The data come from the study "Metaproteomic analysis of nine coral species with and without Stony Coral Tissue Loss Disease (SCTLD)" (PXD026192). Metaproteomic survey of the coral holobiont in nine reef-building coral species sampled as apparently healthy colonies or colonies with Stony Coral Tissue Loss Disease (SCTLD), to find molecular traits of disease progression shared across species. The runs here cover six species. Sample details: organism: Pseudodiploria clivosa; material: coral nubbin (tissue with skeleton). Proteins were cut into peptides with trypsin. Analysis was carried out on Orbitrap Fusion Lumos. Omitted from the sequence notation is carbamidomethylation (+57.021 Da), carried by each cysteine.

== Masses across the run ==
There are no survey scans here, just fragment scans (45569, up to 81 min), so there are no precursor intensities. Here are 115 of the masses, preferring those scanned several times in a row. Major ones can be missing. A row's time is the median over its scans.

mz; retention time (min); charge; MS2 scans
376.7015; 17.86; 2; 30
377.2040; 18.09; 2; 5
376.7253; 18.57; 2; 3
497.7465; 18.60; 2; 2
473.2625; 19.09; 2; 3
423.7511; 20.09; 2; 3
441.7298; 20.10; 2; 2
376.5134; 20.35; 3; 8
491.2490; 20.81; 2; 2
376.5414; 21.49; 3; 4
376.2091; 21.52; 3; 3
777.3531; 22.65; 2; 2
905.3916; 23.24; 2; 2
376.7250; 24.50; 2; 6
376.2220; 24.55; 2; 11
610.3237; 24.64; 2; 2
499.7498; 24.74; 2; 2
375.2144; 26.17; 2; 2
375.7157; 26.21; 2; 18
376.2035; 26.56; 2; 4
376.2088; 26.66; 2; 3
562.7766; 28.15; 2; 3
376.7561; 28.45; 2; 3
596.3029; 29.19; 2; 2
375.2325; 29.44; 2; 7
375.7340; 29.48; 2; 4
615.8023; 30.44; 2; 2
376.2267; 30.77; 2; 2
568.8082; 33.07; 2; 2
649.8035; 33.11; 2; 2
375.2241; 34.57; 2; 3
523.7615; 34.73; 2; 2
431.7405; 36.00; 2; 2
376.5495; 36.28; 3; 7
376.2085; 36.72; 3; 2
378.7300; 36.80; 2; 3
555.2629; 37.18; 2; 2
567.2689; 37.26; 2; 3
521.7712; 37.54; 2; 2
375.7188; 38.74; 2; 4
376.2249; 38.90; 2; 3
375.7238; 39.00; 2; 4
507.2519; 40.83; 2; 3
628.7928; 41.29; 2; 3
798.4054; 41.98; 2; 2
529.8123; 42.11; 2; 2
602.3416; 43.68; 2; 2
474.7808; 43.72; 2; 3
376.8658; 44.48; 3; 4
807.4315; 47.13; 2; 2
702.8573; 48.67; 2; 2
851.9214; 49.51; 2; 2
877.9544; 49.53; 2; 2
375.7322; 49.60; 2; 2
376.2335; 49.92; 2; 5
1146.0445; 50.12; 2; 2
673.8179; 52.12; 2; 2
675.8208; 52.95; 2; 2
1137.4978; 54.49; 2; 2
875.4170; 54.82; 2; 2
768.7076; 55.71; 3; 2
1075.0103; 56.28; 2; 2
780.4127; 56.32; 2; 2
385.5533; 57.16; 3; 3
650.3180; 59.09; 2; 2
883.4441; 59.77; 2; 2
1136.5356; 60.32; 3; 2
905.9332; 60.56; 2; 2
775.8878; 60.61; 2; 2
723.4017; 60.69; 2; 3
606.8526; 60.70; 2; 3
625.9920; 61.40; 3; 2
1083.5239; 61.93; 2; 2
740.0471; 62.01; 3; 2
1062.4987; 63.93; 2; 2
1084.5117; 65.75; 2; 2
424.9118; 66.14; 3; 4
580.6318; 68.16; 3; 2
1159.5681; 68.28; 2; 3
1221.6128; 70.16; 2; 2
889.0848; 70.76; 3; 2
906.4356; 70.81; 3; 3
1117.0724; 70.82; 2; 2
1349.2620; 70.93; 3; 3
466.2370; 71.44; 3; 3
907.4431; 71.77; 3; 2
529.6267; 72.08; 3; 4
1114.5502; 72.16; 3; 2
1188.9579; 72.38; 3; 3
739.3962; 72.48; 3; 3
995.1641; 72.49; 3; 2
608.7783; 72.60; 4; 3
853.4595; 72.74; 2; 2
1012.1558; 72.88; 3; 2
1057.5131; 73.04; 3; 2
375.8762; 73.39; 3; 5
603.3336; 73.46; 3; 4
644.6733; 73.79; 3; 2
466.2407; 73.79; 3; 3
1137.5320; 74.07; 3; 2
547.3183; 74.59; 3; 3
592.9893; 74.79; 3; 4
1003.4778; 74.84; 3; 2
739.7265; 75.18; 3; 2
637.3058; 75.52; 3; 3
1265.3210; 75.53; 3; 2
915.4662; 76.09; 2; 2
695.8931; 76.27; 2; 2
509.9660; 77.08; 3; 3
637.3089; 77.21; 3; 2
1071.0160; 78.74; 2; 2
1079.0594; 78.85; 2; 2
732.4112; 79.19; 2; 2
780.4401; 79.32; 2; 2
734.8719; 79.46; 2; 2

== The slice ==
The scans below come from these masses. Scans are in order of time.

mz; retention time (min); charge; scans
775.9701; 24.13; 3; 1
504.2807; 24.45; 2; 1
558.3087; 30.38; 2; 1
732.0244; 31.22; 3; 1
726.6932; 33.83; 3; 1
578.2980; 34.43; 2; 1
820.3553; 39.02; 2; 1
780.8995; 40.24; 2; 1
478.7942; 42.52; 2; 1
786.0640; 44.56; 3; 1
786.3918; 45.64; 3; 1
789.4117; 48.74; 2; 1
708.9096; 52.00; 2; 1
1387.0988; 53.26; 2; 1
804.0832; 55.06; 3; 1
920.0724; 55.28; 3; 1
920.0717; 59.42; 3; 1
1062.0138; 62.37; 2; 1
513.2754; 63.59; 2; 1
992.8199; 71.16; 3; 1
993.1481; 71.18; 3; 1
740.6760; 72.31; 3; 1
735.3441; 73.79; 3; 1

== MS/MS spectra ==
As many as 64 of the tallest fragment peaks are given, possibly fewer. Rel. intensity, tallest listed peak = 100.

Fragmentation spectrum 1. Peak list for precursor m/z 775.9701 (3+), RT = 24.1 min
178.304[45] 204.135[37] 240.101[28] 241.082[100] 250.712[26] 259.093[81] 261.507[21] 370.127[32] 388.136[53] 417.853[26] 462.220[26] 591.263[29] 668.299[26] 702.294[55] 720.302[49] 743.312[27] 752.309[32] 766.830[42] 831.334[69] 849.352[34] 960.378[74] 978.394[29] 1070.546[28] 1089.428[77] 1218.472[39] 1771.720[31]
Identified fragments:
ion	m/z
y(2) +GK	204.135
y(4) +EE	462.220
y(5) +E	591.263
y(6) +E	720.302
y(7) +E	849.352
y(8) +E	978.394
b(6)	702.294
b(7) +E	831.334
b(8) +E	960.378
b(9) +E	1089.428
b(10) +E	1218.472
EE-H2O internal	241.082
EE internal	259.093
EEE-H2O internal	370.127
EEE internal	388.136
Sequence: KAEEEDEEEEEEEEEEEGK with an M+1 precursor (99%)

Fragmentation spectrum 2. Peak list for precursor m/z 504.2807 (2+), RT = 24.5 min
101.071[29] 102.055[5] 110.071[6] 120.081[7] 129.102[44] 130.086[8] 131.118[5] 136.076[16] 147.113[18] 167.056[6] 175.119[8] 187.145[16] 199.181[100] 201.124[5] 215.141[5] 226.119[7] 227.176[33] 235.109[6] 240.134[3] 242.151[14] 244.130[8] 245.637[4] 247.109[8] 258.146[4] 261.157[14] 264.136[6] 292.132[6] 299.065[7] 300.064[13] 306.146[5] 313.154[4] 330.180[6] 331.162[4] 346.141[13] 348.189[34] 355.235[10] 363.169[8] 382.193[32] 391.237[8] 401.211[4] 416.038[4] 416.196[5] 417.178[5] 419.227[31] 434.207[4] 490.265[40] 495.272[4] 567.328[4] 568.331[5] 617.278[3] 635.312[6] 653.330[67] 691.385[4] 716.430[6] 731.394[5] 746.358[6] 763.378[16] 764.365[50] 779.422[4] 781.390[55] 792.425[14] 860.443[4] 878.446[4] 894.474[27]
Identified fragments:
ion	m/z
y(1) +K	147.113
y(2) +N	261.157
y(3) +S	348.189
y(4) +A	419.227
y(5) +A	490.265
y(5)²⁺	245.637
y(6) +Y	653.330
y(7) +Q	781.390
y(8) +L	894.474
b(2) +IL	227.176
b(3) +Q	355.235
y(1)-H2O	129.102
y(1)-NH3	130.086
y(2)-NH3	244.130
y(3)-H2O	330.180
y(3)-NH3	331.162
y(6)-H2O	635.312
y(7)-H2O	763.378
y(7)-NH3	764.365
y(7)-H2O²⁺	382.193
a(2)	199.181
precursor-H2O²⁺	495.272
YA internal	235.109
LQ internal	242.151
QY-CO internal	264.136
QY internal	292.132
YAA internal	306.146
QYA internal	363.169
QYAA internal	434.207
immonium Q	101.071
immonium Y	136.076
Sequence: ILQYAASNK (99%)

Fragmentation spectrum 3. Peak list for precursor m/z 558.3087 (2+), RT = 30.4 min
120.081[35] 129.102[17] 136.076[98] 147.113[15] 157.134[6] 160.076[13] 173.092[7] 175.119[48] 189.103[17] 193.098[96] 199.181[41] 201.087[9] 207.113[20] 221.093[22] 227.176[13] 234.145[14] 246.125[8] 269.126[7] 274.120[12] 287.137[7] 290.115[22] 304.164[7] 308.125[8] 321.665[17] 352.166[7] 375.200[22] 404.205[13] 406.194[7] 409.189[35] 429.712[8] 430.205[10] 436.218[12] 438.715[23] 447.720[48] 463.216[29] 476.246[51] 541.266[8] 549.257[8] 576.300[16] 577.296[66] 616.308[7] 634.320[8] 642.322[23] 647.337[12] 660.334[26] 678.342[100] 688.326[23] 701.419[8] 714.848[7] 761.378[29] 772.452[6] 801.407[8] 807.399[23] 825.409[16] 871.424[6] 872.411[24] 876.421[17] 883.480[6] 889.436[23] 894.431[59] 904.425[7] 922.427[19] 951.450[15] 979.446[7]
Identified fragments:
ion	m/z
y(1) +K	147.113
y(2) +S	234.145
y(4) +GN(deam)	406.194
y(5) +G	463.216
y(6) +L	576.300
y(7) +A	647.337
y(8) +N	761.378
y(9) +Q	889.436
b(2) +LL	227.176
y(1)-H2O	129.102
y(9)-H2O	871.424
y(9)-NH3	872.411
y(9)-H2O²⁺	436.218
a(2)	199.181
Sequence: LLQNALGGN(deam)SK (95%)

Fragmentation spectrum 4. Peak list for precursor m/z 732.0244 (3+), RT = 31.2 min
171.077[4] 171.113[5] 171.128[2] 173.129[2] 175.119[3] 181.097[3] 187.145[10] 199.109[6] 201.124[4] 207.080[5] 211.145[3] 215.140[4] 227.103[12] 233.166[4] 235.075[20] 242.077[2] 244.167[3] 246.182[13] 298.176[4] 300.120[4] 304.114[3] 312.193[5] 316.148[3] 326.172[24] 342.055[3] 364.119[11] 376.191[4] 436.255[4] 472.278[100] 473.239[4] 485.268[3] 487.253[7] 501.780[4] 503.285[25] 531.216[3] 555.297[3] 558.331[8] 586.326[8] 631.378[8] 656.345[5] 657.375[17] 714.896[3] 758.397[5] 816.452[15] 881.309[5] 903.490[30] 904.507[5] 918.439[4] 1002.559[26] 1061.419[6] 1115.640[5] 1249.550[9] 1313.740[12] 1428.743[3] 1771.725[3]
Identified fragments:
ion	m/z
y(5)	503.285
y(6) +K	631.378
y(8) +GQ	816.452
y(9) +S	903.490
y(10) +V	1002.559
y(10)²⁺	501.780
y(11) +I	1115.640
y(11)²⁺	558.331
y(13) +PT	1313.740
y(13)²⁺	657.375
y(14) +D	1428.743
y(14)²⁺	714.896
y(15)²⁺ +S	758.397
b(2) +M(ox)S	235.075
b(3) +E	364.119
b(8)	881.309
y(5)-H2O	485.268
b(2)-CH4SO	171.077
b(3)-CH4SO	300.120
b(10)-H2O	1061.419
a(2)	207.080
PT-CO internal	171.113
SL-CO internal	173.129
PT-H2O internal	181.097
TI-CO internal	187.145
PT internal	199.109
SL internal	201.124
TI internal	215.140
SES internal	304.114
PTI internal	312.193
SLD internal	316.148
Sequence: M(ox)SESLDSDPTIVSGQKPGTTK (99%)

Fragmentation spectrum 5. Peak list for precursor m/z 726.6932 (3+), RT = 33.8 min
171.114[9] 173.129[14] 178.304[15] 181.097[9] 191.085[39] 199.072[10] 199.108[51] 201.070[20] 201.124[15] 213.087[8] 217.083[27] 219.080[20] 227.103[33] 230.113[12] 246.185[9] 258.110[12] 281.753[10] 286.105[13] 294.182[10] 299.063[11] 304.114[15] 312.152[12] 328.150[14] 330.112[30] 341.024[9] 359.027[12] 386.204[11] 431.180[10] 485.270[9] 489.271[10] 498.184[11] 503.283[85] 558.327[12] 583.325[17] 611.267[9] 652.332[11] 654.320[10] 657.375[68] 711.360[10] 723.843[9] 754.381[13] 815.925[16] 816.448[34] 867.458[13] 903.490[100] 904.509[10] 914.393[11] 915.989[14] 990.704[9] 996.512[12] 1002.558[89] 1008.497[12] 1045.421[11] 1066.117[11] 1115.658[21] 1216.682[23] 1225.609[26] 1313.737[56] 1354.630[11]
Relative to scan 4, this peptide measures about 15.99 Da lighter. Shared peaks include scan 4's y(5), y(8), y(9), y(10), y(11), y(11)²⁺, y(13) and y(13)²⁺. Moved by the same mass: that scan's b(2) to 219.080.
Identified fragments:
ion	m/z
y(5)	503.283
y(8) +GQK	816.448
y(9) +S	903.490
y(10) +V	1002.558
y(11) +I	1115.658
y(11)²⁺	558.327
y(12) +T	1216.682
y(13) +P	1313.737
y(13)²⁺	657.375
y(16)²⁺ +DSD	815.925
y(18)²⁺ +SL	915.989
b(2) +MS	219.080
y(5)-H2O	485.270
b(2)-H2O	201.070
b(3)-H2O	330.112
b(10)-H2O	1045.421
a(2)	191.085
PT-CO internal	171.114
SL-CO internal	173.129
PT-H2O internal	181.097
SE-H2O internal	199.072
PT internal	199.108
SL internal	201.124
DP internal	213.087
SE internal	217.083
SES-H2O internal	286.105
SES internal	304.114
LDSD internal	431.180
Sequence: MSESLDSDPTIVSGQKPGTTK (99%)

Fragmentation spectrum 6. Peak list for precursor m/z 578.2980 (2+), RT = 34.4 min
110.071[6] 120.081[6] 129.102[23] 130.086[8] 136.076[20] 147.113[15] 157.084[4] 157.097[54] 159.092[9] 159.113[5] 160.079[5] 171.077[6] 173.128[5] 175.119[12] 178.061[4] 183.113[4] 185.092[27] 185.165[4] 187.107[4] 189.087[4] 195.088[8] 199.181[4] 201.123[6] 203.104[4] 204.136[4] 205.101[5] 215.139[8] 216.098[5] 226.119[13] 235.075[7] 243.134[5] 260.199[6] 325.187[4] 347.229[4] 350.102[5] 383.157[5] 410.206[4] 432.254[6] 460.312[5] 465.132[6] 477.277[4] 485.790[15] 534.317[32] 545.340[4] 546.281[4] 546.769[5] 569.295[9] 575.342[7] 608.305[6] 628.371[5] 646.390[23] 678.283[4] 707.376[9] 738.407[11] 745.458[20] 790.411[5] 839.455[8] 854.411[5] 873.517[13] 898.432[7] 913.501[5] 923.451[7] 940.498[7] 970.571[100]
Identified fragments:
ion	m/z
y(1) +K	147.113
y(2) +I	260.199
y(3) +S	347.229
y(4) +L	460.312
y(5) +N(deam)	575.342
y(6) +Y	738.407
y(7) +T	839.455
y(8) +T	940.498
b(2) +QS	216.098
y(1)-H2O	129.102
y(1)-NH3	130.086
b(6)-H2O	678.283
precursor-H2O²⁺	569.295
immonium Y	136.076
Sequence: QSTTYN(deam)LSIK (99%)

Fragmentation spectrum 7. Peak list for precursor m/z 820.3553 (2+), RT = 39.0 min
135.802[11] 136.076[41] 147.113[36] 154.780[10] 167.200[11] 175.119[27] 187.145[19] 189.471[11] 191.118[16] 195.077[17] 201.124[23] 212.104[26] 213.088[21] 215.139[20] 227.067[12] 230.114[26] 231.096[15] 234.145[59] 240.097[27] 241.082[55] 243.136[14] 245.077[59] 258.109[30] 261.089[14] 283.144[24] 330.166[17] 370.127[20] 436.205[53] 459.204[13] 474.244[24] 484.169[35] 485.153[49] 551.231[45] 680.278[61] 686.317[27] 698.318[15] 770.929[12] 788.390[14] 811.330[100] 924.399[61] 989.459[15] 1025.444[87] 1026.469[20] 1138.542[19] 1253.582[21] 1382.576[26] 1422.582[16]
Identified fragments:
ion	m/z
y(1) +K	147.113
y(2) +S	234.145
y(4) +SN(deam)	436.205
y(5) +D	551.231
y(6) +E	680.278
y(8) +LM	924.399
y(9) +T	1025.444
y(10) +L	1138.542
b(2) +QE	258.109
b(2)-H2O	240.097
b(2)-NH3	241.082
b(3)-NH3	370.127
b(4)-H2O	484.169
b(4)-NH3	485.153
a(2)	230.114
LT-CO internal	187.145
LT internal	215.139
ED-H2O internal	227.067
ED internal	245.077
ME internal	261.089
DLT internal	330.166
Sequence: QEEDLTLMEDSN(deam)SK (98%)

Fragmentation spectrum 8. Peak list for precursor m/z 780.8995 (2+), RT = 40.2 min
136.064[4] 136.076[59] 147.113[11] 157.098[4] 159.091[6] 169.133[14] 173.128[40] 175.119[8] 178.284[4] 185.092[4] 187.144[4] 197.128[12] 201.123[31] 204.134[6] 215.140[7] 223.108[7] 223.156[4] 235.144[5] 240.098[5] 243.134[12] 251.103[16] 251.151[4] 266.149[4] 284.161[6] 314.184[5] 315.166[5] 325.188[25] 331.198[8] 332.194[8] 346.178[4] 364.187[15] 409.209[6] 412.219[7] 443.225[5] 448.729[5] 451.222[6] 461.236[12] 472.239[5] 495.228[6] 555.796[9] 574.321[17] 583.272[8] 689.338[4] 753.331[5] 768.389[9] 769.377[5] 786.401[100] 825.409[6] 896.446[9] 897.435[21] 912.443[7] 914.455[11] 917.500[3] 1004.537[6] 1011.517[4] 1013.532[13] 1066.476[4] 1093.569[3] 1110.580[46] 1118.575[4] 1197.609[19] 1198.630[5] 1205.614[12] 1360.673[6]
Identified fragments:
ion	m/z
y(1) +K	147.113
y(2) +G	204.134
y(3) +Q	332.194
y(4) +Q(deam)	461.236
y(5) +I	574.321
y(6) +D	689.338
y(7) +P	786.401
y(8) +Q	914.455
y(9) +V	1013.532
y(10) +P	1110.580
y(10)²⁺	555.796
y(11) +S	1197.609
y(12) +Y	1360.673
b(2) +SL	201.123
b(3) +Y	364.187
b(4) +S	451.222
y(3)-H2O	314.184
y(3)-NH3	315.166
y(4)-H2O	443.225
y(7)-H2O	768.389
y(7)-NH3	769.377
y(8)-H2O	896.446
y(8)-NH3	897.435
y(8)-H2O²⁺	448.729
y(10)-NH3	1093.569
b(3)-H2O	346.178
a(2)	173.128
SP-CO internal	157.098
PV-CO internal	169.133
SP internal	185.092
PV internal	197.128
IQ(deam)-CO internal	215.140
YS-CO internal	223.108
IQ(deam) internal	243.134
YS internal	251.103
SPV-H2O internal	266.149
SPV internal	284.161
PVQ internal	325.188
SPVQ internal	412.219
PDIQ(deam)Q internal	583.272
immonium Y	136.076
Sequence: SLYSPVQPDIQ(deam)QGK (99%)

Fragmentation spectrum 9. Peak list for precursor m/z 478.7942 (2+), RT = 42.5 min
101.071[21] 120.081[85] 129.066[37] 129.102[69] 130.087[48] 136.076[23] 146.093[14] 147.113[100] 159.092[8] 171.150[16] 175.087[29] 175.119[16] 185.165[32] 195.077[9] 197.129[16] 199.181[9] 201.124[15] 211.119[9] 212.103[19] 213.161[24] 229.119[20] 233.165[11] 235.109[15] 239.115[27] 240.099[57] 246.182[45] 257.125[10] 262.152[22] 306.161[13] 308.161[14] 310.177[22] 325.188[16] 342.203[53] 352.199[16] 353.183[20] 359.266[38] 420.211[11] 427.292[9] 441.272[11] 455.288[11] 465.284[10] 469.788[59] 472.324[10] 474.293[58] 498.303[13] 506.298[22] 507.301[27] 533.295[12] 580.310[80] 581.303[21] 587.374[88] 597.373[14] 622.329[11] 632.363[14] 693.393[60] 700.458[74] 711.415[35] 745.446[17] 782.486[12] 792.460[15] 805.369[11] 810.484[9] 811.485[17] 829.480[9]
Identified fragments:
ion	m/z
y(1) +K	147.113
y(2) +V	246.182
y(3) +L	359.266
y(4) +D	474.293
y(5) +L	587.374
y(6) +I	700.458
b(2) +QQ	257.125
y(1)-H2O	129.102
y(1)-NH3	130.087
b(2)-H2O	239.115
b(2)-NH3	240.099
b(3)-H2O	352.199
b(3)-NH3	353.183
b(4)-H2O	465.284
b(5)-H2O	580.310
b(6)-H2O	693.393
b(7)-H2O	792.460
a(1)	101.071
precursor-H2O²⁺	469.788
LV-CO internal	185.165
LD-CO internal	201.124
LV internal	213.161
LD internal	229.119
ILD internal	342.203
LDLV internal	441.272
ILDL internal	455.288
Sequence: QQILDLVK (99%)

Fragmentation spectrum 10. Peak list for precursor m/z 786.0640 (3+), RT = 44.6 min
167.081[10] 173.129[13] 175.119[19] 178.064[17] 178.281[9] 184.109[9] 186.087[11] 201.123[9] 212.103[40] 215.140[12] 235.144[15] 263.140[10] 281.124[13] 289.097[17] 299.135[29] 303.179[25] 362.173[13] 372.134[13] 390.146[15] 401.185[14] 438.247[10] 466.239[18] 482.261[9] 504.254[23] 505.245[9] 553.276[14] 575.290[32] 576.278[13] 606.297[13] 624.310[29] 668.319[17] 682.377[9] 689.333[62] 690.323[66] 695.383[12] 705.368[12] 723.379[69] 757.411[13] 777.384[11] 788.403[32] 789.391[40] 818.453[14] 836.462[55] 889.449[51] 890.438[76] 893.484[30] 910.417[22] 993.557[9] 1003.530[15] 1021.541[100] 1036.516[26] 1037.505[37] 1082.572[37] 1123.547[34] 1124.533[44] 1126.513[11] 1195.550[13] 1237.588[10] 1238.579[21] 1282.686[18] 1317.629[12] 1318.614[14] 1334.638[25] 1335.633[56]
Identified fragments:
ion	m/z
y(1) +R	175.119
y(3) +AG	303.179
y(5) +SN	504.254
y(6) +A	575.290
y(7) +N	689.333
y(8) +V	788.403
y(9) +T	889.449
y(10) +F	1036.516
y(11) +S	1123.547
y(12) +N(deam)	1238.579
y(13) +P	1335.633
y(13)²⁺	668.319
b(5)	466.239
b(6) +S	553.276
b(7) +A	624.310
b(8) +V	723.379
b(9) +L	836.462
b(10) +G	893.484
b(11) +Q	1021.541
y(13)-H2O	1317.629
y(13)-NH3	1318.614
b(7)-H2O	606.297
b(8)-H2O	705.368
b(9)-H2O	818.453
b(11)-H2O	1003.530
a(5)	438.247
a(8)	695.383
TV-CO internal	173.129
GQ internal	186.087
TV internal	201.123
Sequence: GTGLHSAVLGQPN(deam)SFTVNASNAGR (55%); or GTGLHSAVLGQPNSFTVN(deam)ASNAGR (30%)
The site of the modification is ambiguous.

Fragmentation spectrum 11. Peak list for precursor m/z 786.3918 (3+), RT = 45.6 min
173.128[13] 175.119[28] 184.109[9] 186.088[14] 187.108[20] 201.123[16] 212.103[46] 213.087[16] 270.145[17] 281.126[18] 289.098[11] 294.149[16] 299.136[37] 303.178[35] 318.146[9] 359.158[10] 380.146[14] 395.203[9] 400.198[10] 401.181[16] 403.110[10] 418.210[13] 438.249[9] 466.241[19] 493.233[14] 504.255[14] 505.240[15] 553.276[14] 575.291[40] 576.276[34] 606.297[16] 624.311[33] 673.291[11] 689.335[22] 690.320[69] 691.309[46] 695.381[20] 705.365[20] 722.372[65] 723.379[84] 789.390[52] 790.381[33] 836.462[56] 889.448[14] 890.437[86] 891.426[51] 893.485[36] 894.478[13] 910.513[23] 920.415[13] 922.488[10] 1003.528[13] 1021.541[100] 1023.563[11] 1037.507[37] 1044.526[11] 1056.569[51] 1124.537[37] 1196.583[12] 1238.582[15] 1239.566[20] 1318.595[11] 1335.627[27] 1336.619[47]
Identified fragments:
ion	m/z
y(1) +R	175.119
y(3) +AG	303.178
y(4) +N(deam)	418.210
y(5) +S	505.240
y(6) +A	576.276
y(7) +N	690.320
y(8) +V	789.390
y(8)²⁺	395.203
y(9) +T	890.437
y(10) +F	1037.507
y(11) +S	1124.537
y(12) +N(deam)	1239.566
y(13) +P	1336.619
b(5)	466.241
b(6) +S	553.276
b(7) +A	624.311
b(8) +V	723.379
b(9) +L	836.462
b(10) +G	893.485
b(11) +Q	1021.541
y(4)-H2O	400.198
y(4)-NH3	401.181
y(7)-NH3	673.291
y(13)-H2O	1318.595
b(7)-H2O	606.297
b(8)-H2O	705.365
b(11)-H2O	1003.528
a(5)	438.249
TV-CO internal	173.128
GQ internal	186.088
TV internal	201.123
PN(deam) internal	213.087
Sequence: GTGLHSAVLGQPN(deam)SFTVNASN(deam)AGR (65%); or GTGLHSAVLGQPNSFTVNASN(deam)AGR with an M+1 precursor (15%); or GTGLHSAVLGQPN(deam)SFTVN(deam)ASNAGR (15%)

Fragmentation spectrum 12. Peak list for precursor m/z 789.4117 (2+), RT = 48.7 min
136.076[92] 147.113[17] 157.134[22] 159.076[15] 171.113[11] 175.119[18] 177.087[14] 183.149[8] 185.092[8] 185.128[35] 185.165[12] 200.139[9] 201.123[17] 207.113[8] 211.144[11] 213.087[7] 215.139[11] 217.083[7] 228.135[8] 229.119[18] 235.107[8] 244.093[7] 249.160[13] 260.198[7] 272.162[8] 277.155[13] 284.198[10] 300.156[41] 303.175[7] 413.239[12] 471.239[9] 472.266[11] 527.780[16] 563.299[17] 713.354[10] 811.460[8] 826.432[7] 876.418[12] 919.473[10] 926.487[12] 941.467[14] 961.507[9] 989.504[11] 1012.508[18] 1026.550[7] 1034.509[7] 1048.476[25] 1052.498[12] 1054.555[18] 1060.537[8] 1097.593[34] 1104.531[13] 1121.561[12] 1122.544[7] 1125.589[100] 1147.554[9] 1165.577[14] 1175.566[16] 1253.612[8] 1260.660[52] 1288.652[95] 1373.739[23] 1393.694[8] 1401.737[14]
Identified fragments:
ion	m/z
y(2) +AS	177.087
y(9)	1052.498
y(10) +L	1165.577
y(12) +DL	1393.694
b(2) +LA	185.128
b(3) +D	300.156
b(4) +L	413.239
b(7) +LER	811.460
b(8) +D	926.487
b(9) +Q	1054.555
b(9)²⁺	527.780
b(10) +A	1125.589
b(10)²⁺	563.299
b(11) +Y	1288.652
b(12) +L	1401.737
y(2)-H2O	159.076
y(11)-H2O	1260.660
a(2)	157.134
a(3)	272.162
a(9)	1026.550
a(10)	1097.593
a(12)	1373.739
DL-CO internal	201.123
AY-CO internal	207.113
DL internal	229.119
AY internal	235.107
DQ internal	244.093
YL-CO internal	249.160
YL internal	277.155
immonium Y	136.076
Sequence: LADLLERDQAYLAS (99%)

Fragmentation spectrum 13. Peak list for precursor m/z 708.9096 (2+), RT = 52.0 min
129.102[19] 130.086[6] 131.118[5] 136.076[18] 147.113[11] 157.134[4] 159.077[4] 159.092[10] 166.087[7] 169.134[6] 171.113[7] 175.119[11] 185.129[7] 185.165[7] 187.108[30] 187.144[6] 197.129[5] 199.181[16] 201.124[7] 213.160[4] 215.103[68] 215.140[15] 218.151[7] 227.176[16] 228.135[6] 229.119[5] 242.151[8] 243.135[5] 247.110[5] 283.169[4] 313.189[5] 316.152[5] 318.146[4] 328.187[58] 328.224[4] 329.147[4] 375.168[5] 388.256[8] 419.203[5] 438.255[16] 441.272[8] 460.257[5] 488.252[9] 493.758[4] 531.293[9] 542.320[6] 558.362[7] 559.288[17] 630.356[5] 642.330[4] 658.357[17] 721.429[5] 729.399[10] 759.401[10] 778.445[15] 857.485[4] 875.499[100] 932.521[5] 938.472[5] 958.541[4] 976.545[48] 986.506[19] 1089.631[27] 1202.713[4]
Identified fragments:
ion	m/z
y(1) +K	147.113
y(2) +A	218.151
y(4) +AV	388.256
y(6) +GL	558.362
y(7) +Y	721.429
y(8) +G	778.445
y(9) +P	875.499
y(9)²⁺	438.255
y(10) +T	976.545
y(11) +I	1089.631
y(12) +I	1202.713
b(2) +N(deam)V	215.103
b(3) +I	328.187
b(4) +I	441.272
b(5) +T	542.320
y(1)-H2O	129.102
y(1)-NH3	130.086
y(2)-NH3	201.124
y(10)-H2O	958.541
a(2)	187.108
LA-CO internal	157.134
GL internal	171.113
LA internal	185.129
VI-CO internal	185.165
IT-CO internal	187.144
IT-H2O internal	197.129
II-CO internal	199.181
VI internal	213.160
IT internal	215.140
II internal	227.176
GLA internal	242.151
PGY internal	318.146
IIT internal	328.224
PGYG internal	375.168
PGYGL internal	488.252
PGYGLA internal	559.288
immonium Y	136.076
Sequence: N(deam)VIITPGYGLAVAK (98%)

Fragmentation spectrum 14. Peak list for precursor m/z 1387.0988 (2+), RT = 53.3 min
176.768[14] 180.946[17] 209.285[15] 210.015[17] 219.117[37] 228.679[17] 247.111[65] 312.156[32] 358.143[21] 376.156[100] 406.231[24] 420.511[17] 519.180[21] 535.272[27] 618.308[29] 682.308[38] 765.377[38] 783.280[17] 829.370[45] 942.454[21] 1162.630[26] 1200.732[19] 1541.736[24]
Identified fragments:
ion	m/z
y(4)	406.231
y(5) +E	535.272
y(6) +M(ox)	682.308
y(7) +F	829.370
y(8) +L	942.454
y(14)	1541.736
b(2) +M(ox)V	247.111
b(3) +E	376.156
b(6) +YED	783.280
y(6)-CH4SO	618.308
y(7)-CH4SO	765.377
b(3)-CH4SO	312.156
b(3)-H2O	358.143
a(2)	219.117
Sequence: M(ox)VEYEDAQSYAEDNGLLFM(ox)ETSAK (90%)

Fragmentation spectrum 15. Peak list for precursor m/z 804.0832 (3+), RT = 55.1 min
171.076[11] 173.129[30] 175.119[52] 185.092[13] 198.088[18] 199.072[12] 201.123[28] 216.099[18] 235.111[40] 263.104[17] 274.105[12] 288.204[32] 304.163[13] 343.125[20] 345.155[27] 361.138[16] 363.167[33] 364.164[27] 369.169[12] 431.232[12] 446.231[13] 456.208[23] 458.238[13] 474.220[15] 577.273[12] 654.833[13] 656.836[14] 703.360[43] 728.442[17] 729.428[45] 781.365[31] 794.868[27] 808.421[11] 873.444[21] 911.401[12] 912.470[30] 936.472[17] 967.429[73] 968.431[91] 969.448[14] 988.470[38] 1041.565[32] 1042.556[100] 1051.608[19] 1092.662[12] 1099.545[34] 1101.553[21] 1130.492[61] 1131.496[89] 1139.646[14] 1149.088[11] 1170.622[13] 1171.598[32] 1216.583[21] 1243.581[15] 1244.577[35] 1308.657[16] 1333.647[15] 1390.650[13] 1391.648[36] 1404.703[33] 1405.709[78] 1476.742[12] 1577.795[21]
Identified fragments:
ion	m/z
y(1) +R	175.119
y(7)	729.428
y(10) +PTD	1042.556
y(11) +E	1171.598
y(12) +H	1308.657
y(12)²⁺	654.833
y(13) +P	1405.709
y(13)²⁺	703.360
y(14) +A	1476.742
y(15) +T	1577.795
y(17)²⁺ +FV	912.470
b(2) +IS	201.123
b(5) +GDT	474.220
b(5)-H2O	456.208
a(2)	173.129
GDT internal	274.105
SGDT internal	361.138
PHE internal	364.164
Sequence: ISGDTIFVTAPHEPTDGIIGVN(deam)R (95%)

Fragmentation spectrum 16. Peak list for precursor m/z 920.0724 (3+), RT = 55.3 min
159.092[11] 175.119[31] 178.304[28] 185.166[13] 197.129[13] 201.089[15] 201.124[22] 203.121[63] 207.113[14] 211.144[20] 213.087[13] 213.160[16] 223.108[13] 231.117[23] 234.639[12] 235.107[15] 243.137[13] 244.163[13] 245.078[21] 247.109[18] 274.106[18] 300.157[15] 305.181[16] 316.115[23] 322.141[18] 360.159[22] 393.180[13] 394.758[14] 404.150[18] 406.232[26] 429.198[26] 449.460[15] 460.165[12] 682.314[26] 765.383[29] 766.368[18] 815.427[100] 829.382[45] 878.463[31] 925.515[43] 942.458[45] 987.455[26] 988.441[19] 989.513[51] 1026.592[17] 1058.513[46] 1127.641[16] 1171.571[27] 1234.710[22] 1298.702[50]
Identified fragments:
ion	m/z
y(3) +SAK	305.181
y(4) +T	406.232
y(6) +M(ox)E	682.314
y(7) +F	829.382
y(8) +L	942.458
b(2) +MV	231.117
b(3) +E	360.159
y(2)-NH3	201.124
y(7)-CH4SO	765.383
y(8)-CH4SO	878.463
y(18)-NH3²⁺	987.455
a(2)	203.121
EDA internal	316.115
SYA internal	322.141
Sequence: MVEYEDAQSYAEDNGLLFM(ox)ETSAK with an M+1 precursor (80%); or MVEYEDAQSYAEDN(deam)GLLFM(ox)ETSAK (5%)
Deamidation and a 13C precursor both add about 1 Da.

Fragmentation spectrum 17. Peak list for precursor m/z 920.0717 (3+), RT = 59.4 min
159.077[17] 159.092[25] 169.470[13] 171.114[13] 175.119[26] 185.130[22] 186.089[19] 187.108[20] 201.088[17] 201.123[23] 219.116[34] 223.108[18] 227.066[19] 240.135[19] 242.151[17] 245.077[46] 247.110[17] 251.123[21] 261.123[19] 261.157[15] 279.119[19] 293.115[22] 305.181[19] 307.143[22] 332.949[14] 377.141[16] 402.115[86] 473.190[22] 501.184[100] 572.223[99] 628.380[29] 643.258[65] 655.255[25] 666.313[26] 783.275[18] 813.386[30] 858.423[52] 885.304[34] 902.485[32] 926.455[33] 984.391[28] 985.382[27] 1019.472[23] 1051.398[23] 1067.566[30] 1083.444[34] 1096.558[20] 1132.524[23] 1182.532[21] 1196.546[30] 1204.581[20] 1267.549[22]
Identified fragments:
ion	m/z
y(3) +SAK	305.181
y(6) +MET	666.313
y(7) +F	813.386
y(8) +L	926.455
y(10) +GL	1096.558
b(2) +M(ox)V	247.110
b(6)	783.275
y(2)-NH3	201.123
y(21)-H2O²⁺	1182.532
b(9)-H2O	1051.398
a(2)	219.116
Sequence: M(ox)VEYEDAQSYAEDNGLLFMETSAK with an M+1 precursor (80%); or M(ox)VEYEDAQSYAEDN(deam)GLLFMETSAK (10%)
Deamidation and a 13C precursor both add about 1 Da.

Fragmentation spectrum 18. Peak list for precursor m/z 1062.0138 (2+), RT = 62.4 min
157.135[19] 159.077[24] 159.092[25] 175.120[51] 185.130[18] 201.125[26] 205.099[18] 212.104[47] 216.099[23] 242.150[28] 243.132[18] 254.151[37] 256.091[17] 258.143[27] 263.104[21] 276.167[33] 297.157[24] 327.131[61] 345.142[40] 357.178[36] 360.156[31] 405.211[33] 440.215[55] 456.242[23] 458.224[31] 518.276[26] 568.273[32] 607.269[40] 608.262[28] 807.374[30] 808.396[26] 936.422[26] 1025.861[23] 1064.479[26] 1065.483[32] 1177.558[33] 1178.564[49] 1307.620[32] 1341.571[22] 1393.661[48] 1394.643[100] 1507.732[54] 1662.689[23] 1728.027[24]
Identified fragments: -
Sequence: none found

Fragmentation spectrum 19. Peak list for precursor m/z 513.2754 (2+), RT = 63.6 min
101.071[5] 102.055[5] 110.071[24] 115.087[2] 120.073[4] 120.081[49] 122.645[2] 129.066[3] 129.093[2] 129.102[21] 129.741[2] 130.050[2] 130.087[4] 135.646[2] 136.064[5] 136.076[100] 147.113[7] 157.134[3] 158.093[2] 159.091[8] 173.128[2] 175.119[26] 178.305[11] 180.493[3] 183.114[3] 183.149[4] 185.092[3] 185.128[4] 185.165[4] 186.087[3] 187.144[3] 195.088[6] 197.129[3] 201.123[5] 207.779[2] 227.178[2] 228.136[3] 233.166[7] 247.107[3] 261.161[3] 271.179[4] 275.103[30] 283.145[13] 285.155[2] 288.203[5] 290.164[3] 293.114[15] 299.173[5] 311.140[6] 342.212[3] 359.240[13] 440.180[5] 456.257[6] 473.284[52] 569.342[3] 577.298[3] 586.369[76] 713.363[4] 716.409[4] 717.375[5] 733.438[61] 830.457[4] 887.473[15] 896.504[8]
Identified fragments:
ion	m/z
y(1) +R	175.119
y(2) +I	288.203
y(3) +A	359.240
y(5) +VQ	586.369
y(6) +F	733.438
y(7) +Y	896.504
b(2) +EY	293.114
b(3) +F	440.180
y(1)-NH3	158.093
y(2)-NH3	271.179
y(3)-NH3	342.212
y(5)-NH3	569.342
y(6)-NH3	716.409
b(2)-H2O	275.103
a(1)	102.055
AI-CO internal	157.134
AI internal	185.128
VQ internal	228.136
YF-CO internal	283.145
VQA internal	299.173
YF internal	311.140
immonium Q	101.071
immonium F	120.081
immonium Y	136.076
Sequence: EYFVQAIR (99%)

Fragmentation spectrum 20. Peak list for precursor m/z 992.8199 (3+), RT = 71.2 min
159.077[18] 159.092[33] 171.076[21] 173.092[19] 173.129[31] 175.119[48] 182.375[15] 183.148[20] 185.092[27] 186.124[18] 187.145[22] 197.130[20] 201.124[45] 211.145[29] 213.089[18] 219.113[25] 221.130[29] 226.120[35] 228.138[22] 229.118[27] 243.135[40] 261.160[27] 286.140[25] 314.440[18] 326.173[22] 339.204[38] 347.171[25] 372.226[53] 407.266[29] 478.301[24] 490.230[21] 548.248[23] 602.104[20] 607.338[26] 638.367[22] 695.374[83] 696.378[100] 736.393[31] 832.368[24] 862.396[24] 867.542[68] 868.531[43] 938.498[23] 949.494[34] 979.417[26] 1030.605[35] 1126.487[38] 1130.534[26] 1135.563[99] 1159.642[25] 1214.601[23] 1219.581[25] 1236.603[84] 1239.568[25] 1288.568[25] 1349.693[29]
Identified fragments:
ion	m/z
y(3) +FLK	407.266
y(4) +A	478.301
y(5) +E	607.338
y(6) +E	736.393
y(8) +NV	949.494
y(10) +GE	1135.563
y(11) +T	1236.603
y(12) +L	1349.693
b(2) +FA	219.113
b(3) +Q	347.171
b(7)	832.368
b(8) +M(ox)	979.417
b(9) +F	1126.487
b(10) +L	1239.568
y(11)-NH3	1219.581
Sequence: FAQENELM(ox)FLETSALTGENVEEAFLK (75%); or FAQENEIM(ox)FLETSALTGENVEEAFLK (15%)
Mass alone cannot separate the I and L versions.

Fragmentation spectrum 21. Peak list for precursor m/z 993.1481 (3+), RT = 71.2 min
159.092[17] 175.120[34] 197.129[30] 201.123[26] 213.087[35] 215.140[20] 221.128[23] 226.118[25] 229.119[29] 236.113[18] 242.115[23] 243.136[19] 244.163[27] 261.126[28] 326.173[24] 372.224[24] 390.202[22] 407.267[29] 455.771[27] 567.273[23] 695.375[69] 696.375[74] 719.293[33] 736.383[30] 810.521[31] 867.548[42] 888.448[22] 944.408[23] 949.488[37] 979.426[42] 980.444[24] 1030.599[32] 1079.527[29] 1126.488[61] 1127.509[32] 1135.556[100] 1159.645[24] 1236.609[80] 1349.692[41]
Identified fragments:
ion	m/z
y(3) +FLK	407.267
y(6) +EEA	736.383
y(8) +NV	949.488
y(10) +GE	1135.556
y(11) +T	1236.609
y(12) +L	1349.692
b(6)	719.293
b(8) +IM(ox)	979.426
b(9) +F	1126.488
FLE internal	390.202
Sequence: FAQENEIM(ox)FLETSALTGENVEEAFLK with an M+1 precursor (45%); or FAQENELM(ox)FLETSALTGENVEEAFLK with an M+1 precursor (45%)
Mass alone cannot separate the I and L versions.

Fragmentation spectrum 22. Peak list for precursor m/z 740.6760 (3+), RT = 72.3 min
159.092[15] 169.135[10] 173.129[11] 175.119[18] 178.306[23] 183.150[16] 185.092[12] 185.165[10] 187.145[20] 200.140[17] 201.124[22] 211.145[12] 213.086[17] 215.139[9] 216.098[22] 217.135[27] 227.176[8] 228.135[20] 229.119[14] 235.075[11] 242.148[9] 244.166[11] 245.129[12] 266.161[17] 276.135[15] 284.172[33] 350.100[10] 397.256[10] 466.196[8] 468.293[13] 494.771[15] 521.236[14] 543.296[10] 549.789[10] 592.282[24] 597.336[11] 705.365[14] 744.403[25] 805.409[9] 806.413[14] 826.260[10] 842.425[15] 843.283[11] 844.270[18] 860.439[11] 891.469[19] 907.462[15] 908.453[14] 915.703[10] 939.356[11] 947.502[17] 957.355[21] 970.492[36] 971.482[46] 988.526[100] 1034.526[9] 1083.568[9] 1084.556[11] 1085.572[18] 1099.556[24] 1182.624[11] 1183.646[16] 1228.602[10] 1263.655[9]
Identified fragments:
ion	m/z
y(2) +HK	284.172
y(3) +I	397.256
y(4) +A	468.293
y(5) +E	597.336
y(6) +F	744.403
y(7) +F	891.469
y(8) +P	988.526
y(8)²⁺	494.771
y(10) +FQ	1263.655
b(2) +M(ox)S	235.075
b(3) +N(deam)	350.100
b(7)	844.270
b(8) +L	957.355
y(2)-H2O	266.161
y(9)-NH3	1099.556
y(9)-H2O²⁺	549.789
b(7)-H2O	826.260
PFFEAI internal	705.365
Sequence: M(ox)SN(deam)YDTDLFQPFFEAIHK (65%); or M(ox)SNYDTDLFQPFFEAIHK with an M+1 precursor (25%)
Deamidation and a 13C precursor both add about 1 Da.

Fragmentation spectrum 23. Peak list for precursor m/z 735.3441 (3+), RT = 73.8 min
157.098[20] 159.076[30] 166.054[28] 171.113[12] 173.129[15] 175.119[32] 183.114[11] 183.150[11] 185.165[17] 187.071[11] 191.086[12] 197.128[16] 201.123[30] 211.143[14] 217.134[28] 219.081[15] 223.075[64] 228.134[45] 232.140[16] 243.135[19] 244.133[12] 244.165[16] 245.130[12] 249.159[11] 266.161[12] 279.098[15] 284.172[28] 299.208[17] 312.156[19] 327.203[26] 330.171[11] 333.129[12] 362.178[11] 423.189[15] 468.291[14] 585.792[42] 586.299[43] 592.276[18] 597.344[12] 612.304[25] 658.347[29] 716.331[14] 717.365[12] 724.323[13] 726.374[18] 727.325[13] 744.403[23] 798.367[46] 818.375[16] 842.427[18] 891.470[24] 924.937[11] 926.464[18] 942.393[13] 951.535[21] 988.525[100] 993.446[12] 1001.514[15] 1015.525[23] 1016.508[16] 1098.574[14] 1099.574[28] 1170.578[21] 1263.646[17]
Identified fragments:
ion	m/z
y(2) +HK	284.172
y(4) +AI	468.291
y(5) +E	597.344
y(6) +F	744.403
y(7) +F	891.470
y(8) +P	988.525
y(10) +FQ	1263.646
b(2) +MS	219.081
b(3) +N	333.129
y(2)-H2O	266.161
y(9)-H2O	1098.574
y(9)-NH3	1099.574
a(2)	191.086
PFFEA internal	592.276
Sequence: MSNYDTDLFQPFFEAIHK with an M+1 precursor (90%); or MSN(deam)YDTDLFQPFFEAIHK (10%)
Deamidation and a 13C precursor both add about 1 Da.

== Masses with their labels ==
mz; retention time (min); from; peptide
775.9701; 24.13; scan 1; KAEEEDEEEEEEEEEEEGK with an M+1 precursor
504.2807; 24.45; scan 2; ILQYAASNK
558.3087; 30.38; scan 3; LLQNALGGN(deam)SK
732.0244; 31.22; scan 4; M(ox)SESLDSDPTIVSGQKPGTTK
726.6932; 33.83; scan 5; MSESLDSDPTIVSGQKPGTTK
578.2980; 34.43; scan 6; QSTTYN(deam)LSIK
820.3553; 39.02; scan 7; QEEDLTLMEDSN(deam)SK
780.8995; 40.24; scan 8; SLYSPVQPDIQ(deam)QGK
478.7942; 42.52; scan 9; QQILDLVK
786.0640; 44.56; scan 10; GTGLHSAVLGQPN(deam)SFTVNASNAGR (site uncertain)
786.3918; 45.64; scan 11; GTGLHSAVLGQPN(deam)SFTVNASN(deam)AGR (modification uncertain)
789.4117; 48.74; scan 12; LADLLERDQAYLAS
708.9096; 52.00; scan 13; N(deam)VIITPGYGLAVAK
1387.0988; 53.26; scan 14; M(ox)VEYEDAQSYAEDNGLLFM(ox)ETSAK
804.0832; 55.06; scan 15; ISGDTIFVTAPHEPTDGIIGVN(deam)R
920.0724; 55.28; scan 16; MVEYEDAQSYAEDNGLLFM(ox)ETSAK with an M+1 precursor (uncertain)
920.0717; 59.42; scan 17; M(ox)VEYEDAQSYAEDNGLLFMETSAK with an M+1 precursor (uncertain)
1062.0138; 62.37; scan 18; unknown
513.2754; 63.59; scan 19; EYFVQAIR
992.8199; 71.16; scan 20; FAQENELM(ox)FLETSALTGENVEEAFLK (I or L uncertain)
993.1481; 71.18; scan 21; FAQENEIM(ox)FLETSALTGENVEEAFLK with an M+1 precursor (I or L uncertain)
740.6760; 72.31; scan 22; M(ox)SN(deam)YDTDLFQPFFEAIHK (uncertain)
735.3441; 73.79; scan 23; MSNYDTDLFQPFFEAIHK with an M+1 precursor